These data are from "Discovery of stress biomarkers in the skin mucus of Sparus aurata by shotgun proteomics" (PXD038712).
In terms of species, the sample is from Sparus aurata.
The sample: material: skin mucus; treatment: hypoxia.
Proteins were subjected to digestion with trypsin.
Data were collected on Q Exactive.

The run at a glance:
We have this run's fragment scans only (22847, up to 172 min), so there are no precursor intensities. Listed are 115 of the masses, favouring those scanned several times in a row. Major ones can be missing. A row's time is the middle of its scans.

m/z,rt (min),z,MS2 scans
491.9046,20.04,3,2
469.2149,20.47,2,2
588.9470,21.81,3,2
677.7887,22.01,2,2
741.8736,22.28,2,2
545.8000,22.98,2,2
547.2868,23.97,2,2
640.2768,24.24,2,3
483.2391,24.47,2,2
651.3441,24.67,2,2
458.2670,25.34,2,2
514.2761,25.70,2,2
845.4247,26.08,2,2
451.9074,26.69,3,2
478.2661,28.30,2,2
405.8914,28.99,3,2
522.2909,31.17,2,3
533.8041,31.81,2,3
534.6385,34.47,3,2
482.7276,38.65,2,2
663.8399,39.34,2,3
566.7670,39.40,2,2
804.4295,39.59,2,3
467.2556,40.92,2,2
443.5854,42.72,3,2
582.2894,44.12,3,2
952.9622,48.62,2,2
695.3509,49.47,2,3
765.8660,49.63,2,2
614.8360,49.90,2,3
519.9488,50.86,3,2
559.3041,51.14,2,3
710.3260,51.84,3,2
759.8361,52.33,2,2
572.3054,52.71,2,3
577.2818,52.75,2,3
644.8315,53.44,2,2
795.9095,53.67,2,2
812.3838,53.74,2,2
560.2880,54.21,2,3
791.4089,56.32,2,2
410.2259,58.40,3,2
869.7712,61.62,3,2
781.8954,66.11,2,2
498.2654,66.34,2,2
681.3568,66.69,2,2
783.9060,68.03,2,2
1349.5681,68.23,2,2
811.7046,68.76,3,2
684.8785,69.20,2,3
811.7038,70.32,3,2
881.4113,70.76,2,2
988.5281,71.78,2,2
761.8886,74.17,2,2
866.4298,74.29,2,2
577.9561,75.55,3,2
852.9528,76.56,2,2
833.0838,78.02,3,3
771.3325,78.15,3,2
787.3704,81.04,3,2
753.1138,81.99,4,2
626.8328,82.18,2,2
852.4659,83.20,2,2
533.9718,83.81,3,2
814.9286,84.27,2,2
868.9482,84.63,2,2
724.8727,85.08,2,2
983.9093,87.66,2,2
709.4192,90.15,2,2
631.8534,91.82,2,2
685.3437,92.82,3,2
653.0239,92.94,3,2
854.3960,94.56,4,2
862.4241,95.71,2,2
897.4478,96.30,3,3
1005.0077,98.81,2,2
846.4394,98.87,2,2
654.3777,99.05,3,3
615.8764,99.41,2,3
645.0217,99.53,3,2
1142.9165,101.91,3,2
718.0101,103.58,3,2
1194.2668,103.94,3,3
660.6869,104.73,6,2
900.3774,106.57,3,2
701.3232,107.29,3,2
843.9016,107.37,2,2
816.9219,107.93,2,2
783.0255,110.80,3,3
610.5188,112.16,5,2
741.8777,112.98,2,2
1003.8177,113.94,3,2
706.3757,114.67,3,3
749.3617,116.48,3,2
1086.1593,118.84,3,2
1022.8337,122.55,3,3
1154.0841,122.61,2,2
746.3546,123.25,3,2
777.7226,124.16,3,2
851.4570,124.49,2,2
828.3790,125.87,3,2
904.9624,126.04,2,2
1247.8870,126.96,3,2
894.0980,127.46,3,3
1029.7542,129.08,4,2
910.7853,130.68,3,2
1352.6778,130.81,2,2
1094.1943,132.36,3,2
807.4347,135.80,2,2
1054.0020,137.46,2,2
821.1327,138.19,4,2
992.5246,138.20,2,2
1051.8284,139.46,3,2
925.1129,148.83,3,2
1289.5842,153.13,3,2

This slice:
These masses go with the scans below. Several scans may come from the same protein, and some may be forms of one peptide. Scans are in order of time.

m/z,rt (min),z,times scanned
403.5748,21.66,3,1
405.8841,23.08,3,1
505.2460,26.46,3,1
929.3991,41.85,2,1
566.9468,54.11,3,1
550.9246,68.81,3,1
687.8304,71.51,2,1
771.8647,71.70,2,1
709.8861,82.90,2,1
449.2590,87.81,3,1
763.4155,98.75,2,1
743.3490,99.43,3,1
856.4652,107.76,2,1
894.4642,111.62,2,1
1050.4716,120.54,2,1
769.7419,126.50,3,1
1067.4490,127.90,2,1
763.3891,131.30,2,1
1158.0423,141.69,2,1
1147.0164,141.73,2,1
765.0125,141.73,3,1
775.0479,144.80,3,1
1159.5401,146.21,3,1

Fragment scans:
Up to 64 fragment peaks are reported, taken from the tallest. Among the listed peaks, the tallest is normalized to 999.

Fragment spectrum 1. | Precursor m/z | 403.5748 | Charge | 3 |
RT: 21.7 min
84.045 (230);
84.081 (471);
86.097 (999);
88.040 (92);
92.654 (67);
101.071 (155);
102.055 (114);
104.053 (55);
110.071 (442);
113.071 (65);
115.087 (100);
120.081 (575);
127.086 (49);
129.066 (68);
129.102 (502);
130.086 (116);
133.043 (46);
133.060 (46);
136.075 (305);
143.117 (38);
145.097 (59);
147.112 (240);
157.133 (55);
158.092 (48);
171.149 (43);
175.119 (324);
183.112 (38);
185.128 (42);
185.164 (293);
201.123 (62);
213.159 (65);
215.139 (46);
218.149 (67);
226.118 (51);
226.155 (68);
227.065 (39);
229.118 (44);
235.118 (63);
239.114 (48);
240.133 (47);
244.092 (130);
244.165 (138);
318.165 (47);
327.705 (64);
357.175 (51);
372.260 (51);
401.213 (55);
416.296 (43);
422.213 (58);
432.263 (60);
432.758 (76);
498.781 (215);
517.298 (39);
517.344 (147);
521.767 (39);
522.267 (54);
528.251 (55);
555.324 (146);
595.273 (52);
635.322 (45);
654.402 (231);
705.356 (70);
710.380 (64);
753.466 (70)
Best match: VLDQVHTIKR
Confidence: 99%
Close rivals: none
Protein: Plakophilin 1 (PKP1, A0A671YI06)
Peak annotations: immonium Q-NH3 (84.045) | immonium K-NH3 (84.081) | immonium L/I (86.097) | immonium D (88.040) | immonium Q (101.071) | immonium H (110.071) | y1-NH3 (158.092) | y1 (175.119) | a2 (185.164) | b2 (213.159) | y5^2+ (327.705) | internal LDQ (357.175) | y3 (416.296) | y7-H2O^2+ (432.263) | y7-NH3^2+ (432.758) | y8^2+ (498.781) | y4 (517.344) | y5 (654.402) | y6 (753.466)

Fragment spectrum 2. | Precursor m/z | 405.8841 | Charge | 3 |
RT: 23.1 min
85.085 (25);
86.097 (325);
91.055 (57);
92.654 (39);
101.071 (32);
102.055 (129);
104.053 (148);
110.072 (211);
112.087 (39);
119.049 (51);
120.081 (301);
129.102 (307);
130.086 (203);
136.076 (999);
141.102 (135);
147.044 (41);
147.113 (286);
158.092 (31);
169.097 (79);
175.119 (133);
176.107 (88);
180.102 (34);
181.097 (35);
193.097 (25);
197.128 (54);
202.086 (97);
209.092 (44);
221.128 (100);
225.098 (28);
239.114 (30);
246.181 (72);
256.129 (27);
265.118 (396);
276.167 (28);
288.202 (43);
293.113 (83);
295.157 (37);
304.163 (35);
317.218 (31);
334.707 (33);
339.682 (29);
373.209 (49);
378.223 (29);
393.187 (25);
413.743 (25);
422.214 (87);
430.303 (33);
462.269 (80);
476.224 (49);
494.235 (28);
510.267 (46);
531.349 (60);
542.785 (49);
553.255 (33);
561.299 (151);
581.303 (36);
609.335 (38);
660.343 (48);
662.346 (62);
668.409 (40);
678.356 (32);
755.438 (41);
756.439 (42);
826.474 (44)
Best match: YEPASHTLAVK
Confidence: 99%
Close rivals: none
Protein: Protein disulfide-isomerase A4 (PDIA4, A0A671WKI0)
Peak annotations: immonium L/I (86.097) | immonium E (102.055) | immonium H (110.072) | y1-H2O (129.102) | y1-NH3 (130.086) | immonium Y (136.076) | internal PA-CO (141.102) | y1 (147.113) | internal PA (169.097) | internal SH (225.098) | internal HT (239.114) | y2 (246.181) | internal PAS (256.129) | a2 (265.118) | b2 (293.113) | y3 (317.218) | y6^2+ (334.707) | y7^2+ (378.223) | internal PASH (393.187) | y8^2+ (413.743) | y4 (430.303) | y9^2+ (462.269) | internal PASHT (494.235) | y5 (531.349) | y6 (668.409) | y7 (755.438) | y8 (826.474)

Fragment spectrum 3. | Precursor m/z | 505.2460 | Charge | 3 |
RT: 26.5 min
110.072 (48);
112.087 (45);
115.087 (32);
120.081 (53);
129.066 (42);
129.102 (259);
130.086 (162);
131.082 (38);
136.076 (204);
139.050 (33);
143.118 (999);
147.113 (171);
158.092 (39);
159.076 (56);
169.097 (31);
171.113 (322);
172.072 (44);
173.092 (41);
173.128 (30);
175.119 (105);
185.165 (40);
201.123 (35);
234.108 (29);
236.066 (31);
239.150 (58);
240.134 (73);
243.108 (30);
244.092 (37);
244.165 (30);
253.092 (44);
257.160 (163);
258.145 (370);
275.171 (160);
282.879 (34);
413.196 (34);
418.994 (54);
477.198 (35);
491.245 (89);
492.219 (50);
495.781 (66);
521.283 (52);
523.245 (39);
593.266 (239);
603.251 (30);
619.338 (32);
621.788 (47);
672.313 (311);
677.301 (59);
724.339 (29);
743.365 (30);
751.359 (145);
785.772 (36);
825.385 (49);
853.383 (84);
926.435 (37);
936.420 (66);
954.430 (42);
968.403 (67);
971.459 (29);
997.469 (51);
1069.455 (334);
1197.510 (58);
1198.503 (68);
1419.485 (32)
Best match: AVTGYRDPYTDQK
Confidence: 99%
Close rivals: none
Protein: Epiplakin 1 (EPPK1, A0A671YTV5)
Peak annotations: immonium R-NH3 (112.087) | y1-H2O (129.102) | y1-NH3 (130.086) | internal TG-CO (131.082) | immonium Y (136.076) | a2 (143.118) | y1 (147.113) | internal TG (159.076) | b2 (171.113) | internal VT-CO (173.128) | internal VT (201.123) | internal DQ (244.092) | a3 (244.165) | y2-H2O (257.160) | y2-NH3 (258.145) | y2 (275.171) | internal DPYT (477.198) | y4 (491.245) | internal GYRD (492.219) | y10^2+ (621.788) | y11^2+ (672.313) | y6 (751.359)

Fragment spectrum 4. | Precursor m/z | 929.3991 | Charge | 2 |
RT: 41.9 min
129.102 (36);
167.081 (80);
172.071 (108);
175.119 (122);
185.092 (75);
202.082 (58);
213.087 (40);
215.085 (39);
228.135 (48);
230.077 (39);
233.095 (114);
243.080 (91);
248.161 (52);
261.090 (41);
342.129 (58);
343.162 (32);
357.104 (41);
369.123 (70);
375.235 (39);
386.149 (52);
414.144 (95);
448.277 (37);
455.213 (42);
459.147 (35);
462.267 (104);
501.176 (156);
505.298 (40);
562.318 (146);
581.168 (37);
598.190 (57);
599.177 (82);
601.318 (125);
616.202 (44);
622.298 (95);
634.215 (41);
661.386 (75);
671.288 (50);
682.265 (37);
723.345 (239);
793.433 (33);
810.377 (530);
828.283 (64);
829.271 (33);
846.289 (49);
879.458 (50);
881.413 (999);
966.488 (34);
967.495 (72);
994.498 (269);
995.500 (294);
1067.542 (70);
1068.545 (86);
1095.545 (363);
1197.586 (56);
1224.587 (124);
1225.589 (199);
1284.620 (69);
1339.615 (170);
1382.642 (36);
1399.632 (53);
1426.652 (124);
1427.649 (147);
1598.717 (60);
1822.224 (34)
Best match: EMGNSDETIASTC[+57.0215]STVR
Confidence: 99%
Close rivals: none
Protein: Plakophilin 1 (PKP1, A0A671YI06)
Peak annotations: internal GN (172.071) | y1 (175.119) | internal NS (202.082) | a2 (233.095) | b2-H2O (243.080) | b2 (261.090) | y3 (375.235) | b4-H2O (414.144) | y4 (462.267) | b5-H2O (501.176) | b6-H2O (616.202) | y5 (622.298) | b6 (634.215) | y6 (723.345) | y7 (810.377) | b8-H2O (846.289) | y8 (881.413) | y9 (994.498) | y9 iso1 (995.500) | y10 (1095.545) | y11 (1224.587) | y12 (1339.615) | y13 (1426.652) | y13 iso1 (1427.649)
Likely interfering peptide: LNDNDSETSSMVGGTVTK (2+), giving b2 (228.135) | y2 (248.161) | b3 (343.162) | y4 (448.277) | y5 (505.298) | y6 (562.318) | y7 (661.386) | y9 (879.458) | y10 (966.488) | y11 (1067.542)

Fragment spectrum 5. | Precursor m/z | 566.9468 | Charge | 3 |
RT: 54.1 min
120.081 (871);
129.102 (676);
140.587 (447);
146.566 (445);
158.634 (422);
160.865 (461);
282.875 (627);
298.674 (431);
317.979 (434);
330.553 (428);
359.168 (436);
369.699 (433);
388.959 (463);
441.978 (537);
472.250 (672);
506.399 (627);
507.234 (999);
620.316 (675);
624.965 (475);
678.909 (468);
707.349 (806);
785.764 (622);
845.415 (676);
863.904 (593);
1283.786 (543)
Best match: RSDIQTSGFSLATC[+57.0215]R
Confidence: 90%
Close rivals: none
Protein: Calpain-2 catalytic subunit (CAPN2, A0A671TE09)
Peak annotations: immonium F (120.081) | b3 (359.168) | b4 (472.250) | y4 (507.234) | y5 (620.316) | y6 (707.349) | b8 (845.415)

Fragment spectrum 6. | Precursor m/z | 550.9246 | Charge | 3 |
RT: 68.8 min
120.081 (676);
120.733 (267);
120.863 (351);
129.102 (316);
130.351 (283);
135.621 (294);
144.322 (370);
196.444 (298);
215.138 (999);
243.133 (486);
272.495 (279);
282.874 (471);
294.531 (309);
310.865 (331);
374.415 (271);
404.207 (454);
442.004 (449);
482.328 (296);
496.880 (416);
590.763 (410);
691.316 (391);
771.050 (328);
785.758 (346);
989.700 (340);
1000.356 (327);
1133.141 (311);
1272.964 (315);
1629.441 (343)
Best match: IEIDEEDVDDRFR
Confidence: 90%
Close rivals: none
Protein: Calpain-2 catalytic subunit (CAPN2, A0A671TE09)
Peak annotations: immonium F (120.081) | a2 (215.138) | b2 (243.133) | y6^2+ (404.207) | y9^2+ (590.763) | y5-NH3 (691.316)

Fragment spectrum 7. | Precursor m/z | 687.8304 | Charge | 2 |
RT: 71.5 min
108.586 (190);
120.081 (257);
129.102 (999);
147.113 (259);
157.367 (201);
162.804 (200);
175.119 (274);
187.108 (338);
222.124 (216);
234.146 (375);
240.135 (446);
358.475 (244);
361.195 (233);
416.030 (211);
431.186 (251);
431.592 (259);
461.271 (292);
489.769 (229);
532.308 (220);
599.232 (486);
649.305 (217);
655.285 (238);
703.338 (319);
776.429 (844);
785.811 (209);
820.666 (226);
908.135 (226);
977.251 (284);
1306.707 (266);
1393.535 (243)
Best match: [-17.0265]-QKEDDPFANLSK
Confidence: 99%
Close rivals: none
Protein: ATP-binding cassette sub-family F member 1 (ABCF1, A0A671U290)
Peak annotations: immonium F (120.081) | y1-H2O (129.102) | y1 (147.113) | b2-H2O (222.124) | y2 (234.146) | b2 (240.135) | y4 (461.271) | y5 (532.308) | b5 (599.232) | y7 (776.429)

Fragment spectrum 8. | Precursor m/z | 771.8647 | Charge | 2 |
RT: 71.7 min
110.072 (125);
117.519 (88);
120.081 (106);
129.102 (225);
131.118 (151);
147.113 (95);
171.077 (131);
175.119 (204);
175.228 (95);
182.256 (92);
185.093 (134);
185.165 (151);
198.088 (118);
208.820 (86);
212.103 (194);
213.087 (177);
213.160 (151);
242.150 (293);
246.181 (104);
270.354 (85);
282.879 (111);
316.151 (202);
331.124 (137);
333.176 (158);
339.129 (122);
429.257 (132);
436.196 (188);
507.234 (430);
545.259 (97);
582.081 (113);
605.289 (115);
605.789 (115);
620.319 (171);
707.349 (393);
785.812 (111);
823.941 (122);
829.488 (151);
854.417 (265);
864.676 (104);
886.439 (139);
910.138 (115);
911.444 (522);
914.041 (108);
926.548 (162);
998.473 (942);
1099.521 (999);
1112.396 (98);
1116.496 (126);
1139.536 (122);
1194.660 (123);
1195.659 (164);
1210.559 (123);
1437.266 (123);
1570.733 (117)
Relative to scan 5, the neutral mass is about 156.10 Da lighter. Shared peaks include that scan's y4, y5 and y6. Moved by the same mass: that scan's b4 to 316.151 (b3 here).
Best match: SDIQTSGFSLATC[+57.0215]R
Confidence: 99%
Close rivals: none
Protein: Calpain-2 catalytic subunit (CAPN2, A0A671TE09)
Peak annotations: immonium F (120.081) | y1 (175.119) | internal IQ (242.150) | b3 (316.151) | y3 (436.196) | y4 (507.234) | b5 (545.259) | y11-H2O^2+ (605.289) | y11-H2O^2+ iso1 (605.789) | y5 (620.319) | y6 (707.349) | y7 (854.417) | y8 (911.444) | y9 (998.473) | y10 (1099.521) | y11-NH3 (1210.559)

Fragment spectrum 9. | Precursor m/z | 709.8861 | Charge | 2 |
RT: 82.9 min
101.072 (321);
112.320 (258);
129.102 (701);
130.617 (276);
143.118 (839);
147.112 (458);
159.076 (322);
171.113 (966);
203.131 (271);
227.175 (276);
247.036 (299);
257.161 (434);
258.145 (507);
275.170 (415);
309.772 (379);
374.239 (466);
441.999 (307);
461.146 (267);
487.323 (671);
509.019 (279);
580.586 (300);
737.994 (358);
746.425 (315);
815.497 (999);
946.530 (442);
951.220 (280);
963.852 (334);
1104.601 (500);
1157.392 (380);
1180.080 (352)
Best match: GLGSSAMSQILVQK
Confidence: 99%
Close rivals: none
Protein: Plakophilin 1 (PKP1, A0A671YI06)
Peak annotations: immonium Q (101.072) | y1-H2O (129.102) | a2 (143.118) | y1 (147.112) | internal SA (159.076) | b2 (171.113) | internal IL (227.175) | y2-H2O (257.161) | y2-NH3 (258.145) | y2 (275.170) | y3 (374.239) | y4 (487.323) | y7 (815.497) | y8 (946.530) | y10 (1104.601)

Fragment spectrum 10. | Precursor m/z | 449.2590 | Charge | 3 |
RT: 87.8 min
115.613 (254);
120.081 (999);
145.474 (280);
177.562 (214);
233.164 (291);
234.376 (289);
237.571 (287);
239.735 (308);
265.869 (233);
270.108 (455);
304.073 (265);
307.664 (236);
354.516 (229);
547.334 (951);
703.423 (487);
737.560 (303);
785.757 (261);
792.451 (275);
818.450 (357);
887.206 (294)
Best match: FLIGPDGVPFKR
Confidence: 90%
Close rivals: none
Protein: Glutathione peroxidase 1-like (GPX1, A0ACD6B6X8)
Peak annotations: immonium F (120.081) | a2 (233.164) | internal GPD (270.108) | y4 (547.334) | y6 (703.423) | y7 (818.450)

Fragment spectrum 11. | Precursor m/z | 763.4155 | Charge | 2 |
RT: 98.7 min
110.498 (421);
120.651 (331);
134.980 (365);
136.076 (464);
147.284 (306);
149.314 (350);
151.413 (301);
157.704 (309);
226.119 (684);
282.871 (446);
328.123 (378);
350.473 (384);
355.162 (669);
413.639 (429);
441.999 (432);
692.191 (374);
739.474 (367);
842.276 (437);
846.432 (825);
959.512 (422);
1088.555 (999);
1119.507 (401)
Best match: VLPQELAVDLDASR
Confidence: 60%
Close rivals: something else (40%)
Protein: Trifunctional purine biosynthetic protein adenosine-3 (GART, A0A671XRT1), if the peptide is right
Peak annotations: internal PQE (355.162) | y8 (846.432) | y9 (959.512) | y10 (1088.555)

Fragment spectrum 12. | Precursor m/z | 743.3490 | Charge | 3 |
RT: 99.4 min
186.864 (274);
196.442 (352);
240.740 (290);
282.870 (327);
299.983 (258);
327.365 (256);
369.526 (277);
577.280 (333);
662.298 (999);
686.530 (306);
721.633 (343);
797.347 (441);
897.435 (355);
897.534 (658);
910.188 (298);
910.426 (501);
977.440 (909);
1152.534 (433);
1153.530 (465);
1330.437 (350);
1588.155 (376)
Best match: KGYFDADLNQVLSDPSDDTK
Confidence: 90%
Close rivals: none
Protein: Epiplakin 1 (EPPK1, A0A671YTV5)
Peak annotations: y6 (662.298) | b7 (797.347) | b8 (910.426) | y9 (977.440) | b10 (1152.534) | b10 iso1 (1153.530)

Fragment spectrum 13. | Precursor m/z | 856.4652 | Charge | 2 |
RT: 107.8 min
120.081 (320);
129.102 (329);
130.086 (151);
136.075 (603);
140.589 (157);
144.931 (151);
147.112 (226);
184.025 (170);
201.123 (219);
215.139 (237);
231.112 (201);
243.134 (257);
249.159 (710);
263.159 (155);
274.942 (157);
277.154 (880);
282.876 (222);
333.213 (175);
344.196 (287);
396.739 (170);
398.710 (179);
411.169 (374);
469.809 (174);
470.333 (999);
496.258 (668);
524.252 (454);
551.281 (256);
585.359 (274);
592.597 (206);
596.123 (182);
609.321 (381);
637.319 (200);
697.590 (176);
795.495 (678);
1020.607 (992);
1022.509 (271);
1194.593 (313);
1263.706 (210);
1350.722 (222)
Best match: FTISDQPQPIDPLLK
Confidence: 99%
Close rivals: none
Protein: Cullin-associated and neddylation-dissociated 1 (CAND1, A0A671W972)
Peak annotations: immonium F (120.081) | y1-H2O (129.102) | y1-NH3 (130.086) | y1 (147.112) | b2-H2O (231.112) | b3-H2O (344.196) | y4 (470.333) | internal PQPID (551.281) | y5 (585.359) | y7 (795.495) | y9 (1020.607) | y12 (1350.722)

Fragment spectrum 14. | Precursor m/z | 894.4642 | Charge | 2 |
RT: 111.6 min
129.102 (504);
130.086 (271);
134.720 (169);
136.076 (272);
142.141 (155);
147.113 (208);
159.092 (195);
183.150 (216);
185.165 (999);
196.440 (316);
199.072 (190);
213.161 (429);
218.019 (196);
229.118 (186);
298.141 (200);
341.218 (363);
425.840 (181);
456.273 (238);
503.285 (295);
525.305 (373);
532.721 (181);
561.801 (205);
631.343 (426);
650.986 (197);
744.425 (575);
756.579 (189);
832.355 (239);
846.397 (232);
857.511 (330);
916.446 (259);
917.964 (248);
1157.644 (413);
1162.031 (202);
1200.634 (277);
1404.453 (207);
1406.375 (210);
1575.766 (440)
Best match: LVSDSEWNLLQQEVK
Confidence: 99%
Close rivals: none
Protein: Rab GTPase-binding effector protein 1 (RABEP1, A0A671VKN7)
Peak annotations: y1-H2O (129.102) | y1-NH3 (130.086) | y1 (147.113) | immonium W (159.092) | a2 (185.165) | b2 (213.161) | internal EV (229.118) | internal NLL (341.218) | y4 (503.285) | y5 (631.343) | y6 (744.425) | y7 (857.511) | y9 (1157.644) | y13 (1575.766)

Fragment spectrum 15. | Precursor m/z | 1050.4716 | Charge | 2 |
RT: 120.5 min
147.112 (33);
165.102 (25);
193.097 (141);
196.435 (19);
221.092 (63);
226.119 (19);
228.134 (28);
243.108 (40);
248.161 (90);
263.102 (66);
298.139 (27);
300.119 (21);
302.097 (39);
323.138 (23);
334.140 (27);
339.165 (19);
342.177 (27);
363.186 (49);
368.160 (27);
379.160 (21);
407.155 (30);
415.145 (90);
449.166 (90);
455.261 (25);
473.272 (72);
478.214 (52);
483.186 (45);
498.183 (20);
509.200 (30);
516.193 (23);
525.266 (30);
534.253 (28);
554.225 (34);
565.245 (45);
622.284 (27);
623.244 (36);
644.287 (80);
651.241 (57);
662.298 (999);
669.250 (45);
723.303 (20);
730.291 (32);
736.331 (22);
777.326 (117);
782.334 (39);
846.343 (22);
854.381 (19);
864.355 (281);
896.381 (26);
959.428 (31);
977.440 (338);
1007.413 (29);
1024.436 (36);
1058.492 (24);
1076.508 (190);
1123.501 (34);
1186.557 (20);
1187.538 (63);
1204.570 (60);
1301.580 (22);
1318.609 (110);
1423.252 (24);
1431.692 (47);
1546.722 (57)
Compared with scan 12, this peptide measures about 128.10 Da lighter. The peaks in common include that scan's y6 and y9. Shifted by that mass: scan 12's b7 to 669.250 (b6 here), b8 to 782.334 (b7 here), b10 to 1024.436 (b9 here).
Best match: GYFDADLNQVLSDPSDDTK
Confidence: 99%
Close rivals: none
Protein: Epiplakin 1 (EPPK1, A0A671YTV5)
Peak annotations: y1 (147.112) | a2 (193.097) | b2 (221.092) | internal LN (228.134) | internal NQ (243.108) | y2 (248.161) | internal FD (263.102) | internal SDP (300.119) | internal DAD (302.097) | internal FDA (334.140) | internal NQV (342.177) | y3 (363.186) | b3 (368.160) | internal DPSD (415.145) | internal FDAD (449.166) | internal LNQV (455.261) | y4 (478.214) | b4 (483.186) | internal PSDDT (516.193) | b5 (554.225) | y5 (565.245) | y6-H2O (644.287) | b6-H2O (651.241) | y6 (662.298) | b6 (669.250) | y7 (777.326) | b7 (782.334) | y8-H2O (846.343) | y8 (864.355) | b8 (896.381) | y9-H2O (959.428) | y9 (977.440) | b9-NH3 (1007.413) | b9 (1024.436) | y10-H2O (1058.492) | y10 (1076.508) | b10 (1123.501) | y11-H2O (1186.557) | y11-NH3 (1187.538) | y11 (1204.570) | y12-NH3 (1301.580) | y12 (1318.609) | y13 (1431.692) | y14 (1546.722)

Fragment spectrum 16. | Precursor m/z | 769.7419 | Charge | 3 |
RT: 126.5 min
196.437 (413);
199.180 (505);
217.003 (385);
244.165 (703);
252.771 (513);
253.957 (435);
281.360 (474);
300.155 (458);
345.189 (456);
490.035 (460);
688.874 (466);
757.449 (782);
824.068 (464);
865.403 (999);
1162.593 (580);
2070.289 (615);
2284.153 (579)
Best match: KVISSELVSSLADLSENGSFPK
Confidence: 60%
Close rivals: something else (40%)
Protein: Plakophilin 1 (PKP1, A0A671YI06), if the peptide is right
Peak annotations: y2 (244.165) | internal LAD (300.155) | b7 (757.449) | y8 (865.403)

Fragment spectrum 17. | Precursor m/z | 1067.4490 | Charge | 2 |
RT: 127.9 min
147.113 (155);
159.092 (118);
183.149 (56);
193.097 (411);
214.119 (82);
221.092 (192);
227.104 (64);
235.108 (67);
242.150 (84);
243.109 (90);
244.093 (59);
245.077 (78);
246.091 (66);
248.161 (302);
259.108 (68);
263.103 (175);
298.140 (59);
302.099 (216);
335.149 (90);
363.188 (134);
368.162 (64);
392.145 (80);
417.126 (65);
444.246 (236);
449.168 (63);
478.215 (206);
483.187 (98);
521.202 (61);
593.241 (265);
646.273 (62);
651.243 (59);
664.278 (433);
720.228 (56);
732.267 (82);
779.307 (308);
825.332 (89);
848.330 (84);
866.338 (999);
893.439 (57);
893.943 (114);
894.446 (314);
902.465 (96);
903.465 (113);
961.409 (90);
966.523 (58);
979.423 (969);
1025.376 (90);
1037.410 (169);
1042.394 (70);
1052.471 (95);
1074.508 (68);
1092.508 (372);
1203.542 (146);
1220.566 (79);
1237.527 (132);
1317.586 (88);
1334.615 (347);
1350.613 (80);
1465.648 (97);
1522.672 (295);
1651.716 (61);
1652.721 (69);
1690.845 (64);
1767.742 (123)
Best match: GYFDEGMNQILSDADDDTK
Confidence: 99%
Close rivals: none
Protein: Epiplakin 1 (EPPK1, A0A671YTV5)
Peak annotations: y1 (147.113) | a2 (193.097) | b2 (221.092) | internal FD-CO (235.108) | internal QI (242.150) | internal NQ (243.109) | internal DE (245.077) | internal MN (246.091) | y2 (248.161) | internal FD (263.103) | internal DEG (302.099) | y3 (363.188) | b3 (368.162) | internal FDE (392.145) | internal DADD (417.126) | internal FDEG (449.168) | y4 (478.215) | b4 (483.187) | y5 (593.241) | y6-H2O (646.273) | b6-H2O (651.243) | y6 (664.278) | y7 (779.307) | y8-H2O (848.330) | y8 (866.338) | y9-H2O (961.409) | y9 (979.423) | b9-NH3 (1025.376) | b9 (1042.394) | y10 (1092.508) | y11-NH3 (1203.542) | y11 (1220.566) | y12-NH3 (1317.586) | y12 (1334.615) | y13 (1465.648) | y14 (1522.672) | y15 (1651.716) | y15 iso1 (1652.721)

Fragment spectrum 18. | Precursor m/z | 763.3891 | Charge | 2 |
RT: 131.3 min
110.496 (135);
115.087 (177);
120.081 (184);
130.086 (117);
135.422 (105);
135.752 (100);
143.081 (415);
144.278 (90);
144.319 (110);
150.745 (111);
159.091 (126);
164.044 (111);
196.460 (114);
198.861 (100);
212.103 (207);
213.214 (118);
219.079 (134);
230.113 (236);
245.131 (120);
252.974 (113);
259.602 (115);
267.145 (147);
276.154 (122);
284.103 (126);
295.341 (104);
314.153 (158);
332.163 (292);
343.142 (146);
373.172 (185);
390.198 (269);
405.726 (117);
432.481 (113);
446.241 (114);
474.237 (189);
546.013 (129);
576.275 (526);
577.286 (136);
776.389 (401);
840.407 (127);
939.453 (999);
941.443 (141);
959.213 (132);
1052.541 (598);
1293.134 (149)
Best match: AASMLLYSLWNEK
Confidence: 99%
Close rivals: none
Protein: Plakophilin 1 (PKP1, A0A671YI06)
Peak annotations: a2 (115.087) | y1-NH3 (130.086) | b2 (143.081) | immonium W (159.091) | b3-H2O (212.103) | internal SM (219.079) | b3 (230.113) | internal ML (245.131) | y2 (276.154) | internal SML-H2O (314.153) | internal SML (332.163) | b4-H2O (343.142) | y3-NH3 (373.172) | y3 (390.198) | a5 (446.241) | b5 (474.237) | y4 (576.275) | y6 (776.389) | y7 (939.453) | y8 (1052.541)

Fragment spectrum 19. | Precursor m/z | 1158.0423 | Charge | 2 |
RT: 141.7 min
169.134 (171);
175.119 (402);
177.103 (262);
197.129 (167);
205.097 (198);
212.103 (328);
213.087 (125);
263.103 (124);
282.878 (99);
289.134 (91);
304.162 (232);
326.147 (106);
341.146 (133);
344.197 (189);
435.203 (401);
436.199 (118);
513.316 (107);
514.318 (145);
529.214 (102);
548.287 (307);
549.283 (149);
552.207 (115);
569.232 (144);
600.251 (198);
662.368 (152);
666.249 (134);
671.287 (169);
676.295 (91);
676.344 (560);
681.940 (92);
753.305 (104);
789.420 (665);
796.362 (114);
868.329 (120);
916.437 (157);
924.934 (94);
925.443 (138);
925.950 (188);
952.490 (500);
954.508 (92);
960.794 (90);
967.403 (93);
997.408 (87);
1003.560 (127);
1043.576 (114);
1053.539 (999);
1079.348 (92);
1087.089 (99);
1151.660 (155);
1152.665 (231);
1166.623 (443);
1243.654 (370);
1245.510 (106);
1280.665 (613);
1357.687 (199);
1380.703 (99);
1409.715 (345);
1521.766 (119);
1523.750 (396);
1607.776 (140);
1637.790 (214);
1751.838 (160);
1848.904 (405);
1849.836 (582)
Best match: GFFDPNNNENLTYLQLMER
Confidence: 99%
Close rivals: none
Protein: Epiplakin 1 (EPPK1, A0A671YTV5)
Peak annotations: y1 (175.119) | a2 (177.103) | b2 (205.097) | internal PN (212.103) | internal DP (213.087) | internal FD (263.103) | y2 (304.162) | internal PNN (326.147) | y3 (435.203) | y4 (548.287) | internal PNNNE (569.232) | y5 (676.344) | y6 (789.420) | y15-NH3^2+ (916.437) | y7 (952.490) | y8 (1053.539) | y9 (1166.623) | b11-NH3 (1245.510) | y10 (1280.665) | y11 (1409.715) | y12 (1523.750) | y13 (1637.790) | y14 (1751.838) | y15 (1848.904)

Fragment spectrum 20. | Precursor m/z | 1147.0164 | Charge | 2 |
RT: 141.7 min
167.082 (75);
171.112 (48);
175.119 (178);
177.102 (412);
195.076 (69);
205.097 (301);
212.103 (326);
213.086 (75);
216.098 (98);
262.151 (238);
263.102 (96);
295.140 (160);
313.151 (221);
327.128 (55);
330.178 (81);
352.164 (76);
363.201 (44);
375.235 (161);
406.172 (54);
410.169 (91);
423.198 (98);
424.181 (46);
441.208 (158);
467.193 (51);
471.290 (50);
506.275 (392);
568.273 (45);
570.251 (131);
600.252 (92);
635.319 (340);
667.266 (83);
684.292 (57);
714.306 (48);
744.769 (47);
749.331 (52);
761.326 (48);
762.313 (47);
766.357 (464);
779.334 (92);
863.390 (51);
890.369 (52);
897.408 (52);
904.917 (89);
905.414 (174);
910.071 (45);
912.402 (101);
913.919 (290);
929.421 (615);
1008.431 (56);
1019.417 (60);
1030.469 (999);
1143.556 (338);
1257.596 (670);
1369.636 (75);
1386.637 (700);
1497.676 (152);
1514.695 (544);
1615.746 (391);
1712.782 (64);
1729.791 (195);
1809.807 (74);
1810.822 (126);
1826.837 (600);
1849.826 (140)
Best match: GFFDPNTQENLTYMEMLSR
Confidence: 99%
Close rivals: none
Protein: Epiplakin 1 (EPPK1, A0A671YTV5)
Peak annotations: y1 (175.119) | a2 (177.102) | b2 (205.097) | internal PN (212.103) | internal DP (213.086) | internal NT (216.098) | y2 (262.151) | internal FD (263.102) | internal PNT-H2O (295.140) | internal PNT (313.151) | internal DPN (327.128) | b3 (352.164) | y3 (375.235) | internal FFD (410.169) | internal PNTQ (441.208) | b4 (467.193) | y4 (506.275) | internal PNTQE (570.251) | y5 (635.319) | internal PNTQEN (684.292) | y6-NH3 (749.331) | b7-H2O (761.326) | b7-NH3 (762.313) | y6 (766.357) | b7 (779.334) | b8-NH3 (890.369) | y15-H2O^2+ (904.917) | y15-NH3^2+ (905.414) | y7-NH3 (912.402) | y15^2+ (913.919) | y7 (929.421) | b9-NH3 (1019.417) | y8 (1030.469) | y9 (1143.556) | y10 (1257.596) | y11 (1386.637) | y12-NH3 (1497.676) | y12 (1514.695) | y13 (1615.746) | y14 (1729.791) | y15-NH3 (1809.807) | y15-NH3 iso1 (1810.822) | y15 (1826.837)

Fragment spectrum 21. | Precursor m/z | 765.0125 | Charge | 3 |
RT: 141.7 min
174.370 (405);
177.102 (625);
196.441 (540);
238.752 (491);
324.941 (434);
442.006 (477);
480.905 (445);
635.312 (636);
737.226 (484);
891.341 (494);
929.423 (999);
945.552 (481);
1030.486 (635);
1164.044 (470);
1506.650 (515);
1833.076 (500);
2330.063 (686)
The same neutral mass as scan 20, in a different charge state and at about the same time. Recurring here: that scan's y5, y7 and y8.
Best match: GFFDPNTQENLTYMEMLSR
Confidence: 60%
Close rivals: something else (40%)
Protein: Epiplakin 1 (EPPK1, A0A671YTV5), if the peptide is right
Peak annotations: a2 (177.102) | y5 (635.312) | y7 (929.423) | y8 (1030.486)

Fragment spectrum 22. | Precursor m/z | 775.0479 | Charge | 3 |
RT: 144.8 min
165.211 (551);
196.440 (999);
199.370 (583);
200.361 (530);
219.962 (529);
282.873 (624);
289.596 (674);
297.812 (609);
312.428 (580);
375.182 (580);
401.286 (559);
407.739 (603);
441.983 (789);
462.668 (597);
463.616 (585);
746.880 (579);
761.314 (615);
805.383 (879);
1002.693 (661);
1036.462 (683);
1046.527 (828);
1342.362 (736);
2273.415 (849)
Best match: ILQMEEEYIQQIC[+57.0215]EDIIR
Confidence: 60%
Close rivals: something else (40%)
Protein: T-complex protein 1 subunit gamma (CCT3, A0A671URF2), if the peptide is right
Peak annotations: y3 (401.286) | y6 (805.383) | b8 (1036.462) | y8 (1046.527)

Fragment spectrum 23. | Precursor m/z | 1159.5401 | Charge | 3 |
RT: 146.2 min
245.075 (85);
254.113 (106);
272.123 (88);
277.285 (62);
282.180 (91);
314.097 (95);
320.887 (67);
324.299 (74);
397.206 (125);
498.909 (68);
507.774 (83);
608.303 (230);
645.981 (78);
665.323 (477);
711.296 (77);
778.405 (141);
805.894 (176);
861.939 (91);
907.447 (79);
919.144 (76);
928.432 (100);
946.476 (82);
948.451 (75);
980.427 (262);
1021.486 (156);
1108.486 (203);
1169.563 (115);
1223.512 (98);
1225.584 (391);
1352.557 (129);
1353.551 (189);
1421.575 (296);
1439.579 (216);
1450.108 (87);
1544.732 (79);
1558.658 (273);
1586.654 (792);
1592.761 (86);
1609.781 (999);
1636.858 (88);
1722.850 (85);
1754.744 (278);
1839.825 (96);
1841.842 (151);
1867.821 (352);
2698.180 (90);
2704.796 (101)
Best match: C[+39.9949]FESGRLFQDESFPALPSSLGFNELGPNSYK
Confidence: 65%
Close rivals: something else (35%)
Protein: Calpain-2 catalytic subunit (CAPN2, A0A671TE09), if the peptide is right
Peak annotations: internal DE (245.075) | internal PSS-H2O (254.113) | internal PSS (272.123) | internal PAL (282.180) | y3 (397.206) | y5 (608.303) | y6 (665.323) | b12-H2O^2+ (711.296) | y7 (778.405) | y16^2+ (861.939) | y8 (907.447) | b8 (980.427) | y9 (1021.486) | b9 (1108.486) | b10 (1223.512) | y11 (1225.584) | b11 (1352.557) | b11 iso1 (1353.551) | b12-H2O (1421.575) | b12 (1439.579) | a13 (1558.658) | b13 (1586.654) | y15-NH3 (1592.761) | y15 (1609.781) | y16 (1722.850) | b15 (1754.744) | a16 (1839.825) | b16 (1867.821)

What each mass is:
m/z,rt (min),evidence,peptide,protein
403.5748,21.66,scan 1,VLDQVHTIKR,PKP1
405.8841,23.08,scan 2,YEPASHTLAVK,PDIA4
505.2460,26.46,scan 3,AVTGYRDPYTDQK,EPPK1
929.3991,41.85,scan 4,EMGNSDETIASTC[+57.0215]STVR,PKP1
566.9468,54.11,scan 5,RSDIQTSGFSLATC[+57.0215]R,CAPN2
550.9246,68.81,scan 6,IEIDEEDVDDRFR,CAPN2
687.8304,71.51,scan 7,[-17.0265]-QKEDDPFANLSK,ABCF1
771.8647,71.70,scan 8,SDIQTSGFSLATC[+57.0215]R,CAPN2
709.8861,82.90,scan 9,GLGSSAMSQILVQK,PKP1
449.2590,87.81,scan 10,FLIGPDGVPFKR,GPX1
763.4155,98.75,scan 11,VLPQELAVDLDASR (uncertain),"GART, if the peptide is right"
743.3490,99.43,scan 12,KGYFDADLNQVLSDPSDDTK,EPPK1
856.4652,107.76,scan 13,FTISDQPQPIDPLLK,CAND1
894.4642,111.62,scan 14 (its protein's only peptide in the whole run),LVSDSEWNLLQQEVK,RABEP1 (rests on one peptide)
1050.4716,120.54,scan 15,GYFDADLNQVLSDPSDDTK,EPPK1
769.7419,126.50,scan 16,KVISSELVSSLADLSENGSFPK (uncertain),"PKP1, if the peptide is right"
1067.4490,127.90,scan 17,GYFDEGMNQILSDADDDTK,EPPK1
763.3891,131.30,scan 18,AASMLLYSLWNEK,PKP1
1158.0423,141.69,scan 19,GFFDPNNNENLTYLQLMER,EPPK1
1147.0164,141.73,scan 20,GFFDPNTQENLTYMEMLSR,EPPK1
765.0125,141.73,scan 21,GFFDPNTQENLTYMEMLSR (uncertain),"EPPK1, if the peptide is right"
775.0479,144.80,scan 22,ILQMEEEYIQQIC[+57.0215]EDIIR (uncertain),"CCT3, if the peptide is right"
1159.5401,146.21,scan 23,C[+39.9949]FESGRLFQDESFPALPSSLGFNELGPNSYK (uncertain),"CAPN2, if the peptide is right"

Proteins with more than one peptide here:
- Scans 1, 4, 9 and 18: 4 peptides of Plakophilin 1 (PKP1, A0A671YI06). These scans cover residues 36-45, 561-574, 630-646 and 683-695 of its 727 residues. Scan 16 may belong here too.
- Scans 3, 12, 15, 17, 19 and 20: 6 peptides of Epiplakin 1 (EPPK1, A0A671YTV5). These scans cover residues 408-426, 655-667, 714-752 and 1370-1388 of its 3531 residues. Scan 21 may belong here too.
- Scans 5, 6 and 8: 3 peptides of Calpain-2 catalytic subunit (CAPN2, A0A671TE09). These scans cover residues 520-532 and 561-575 of its 691 residues. Scan 23 may belong here too.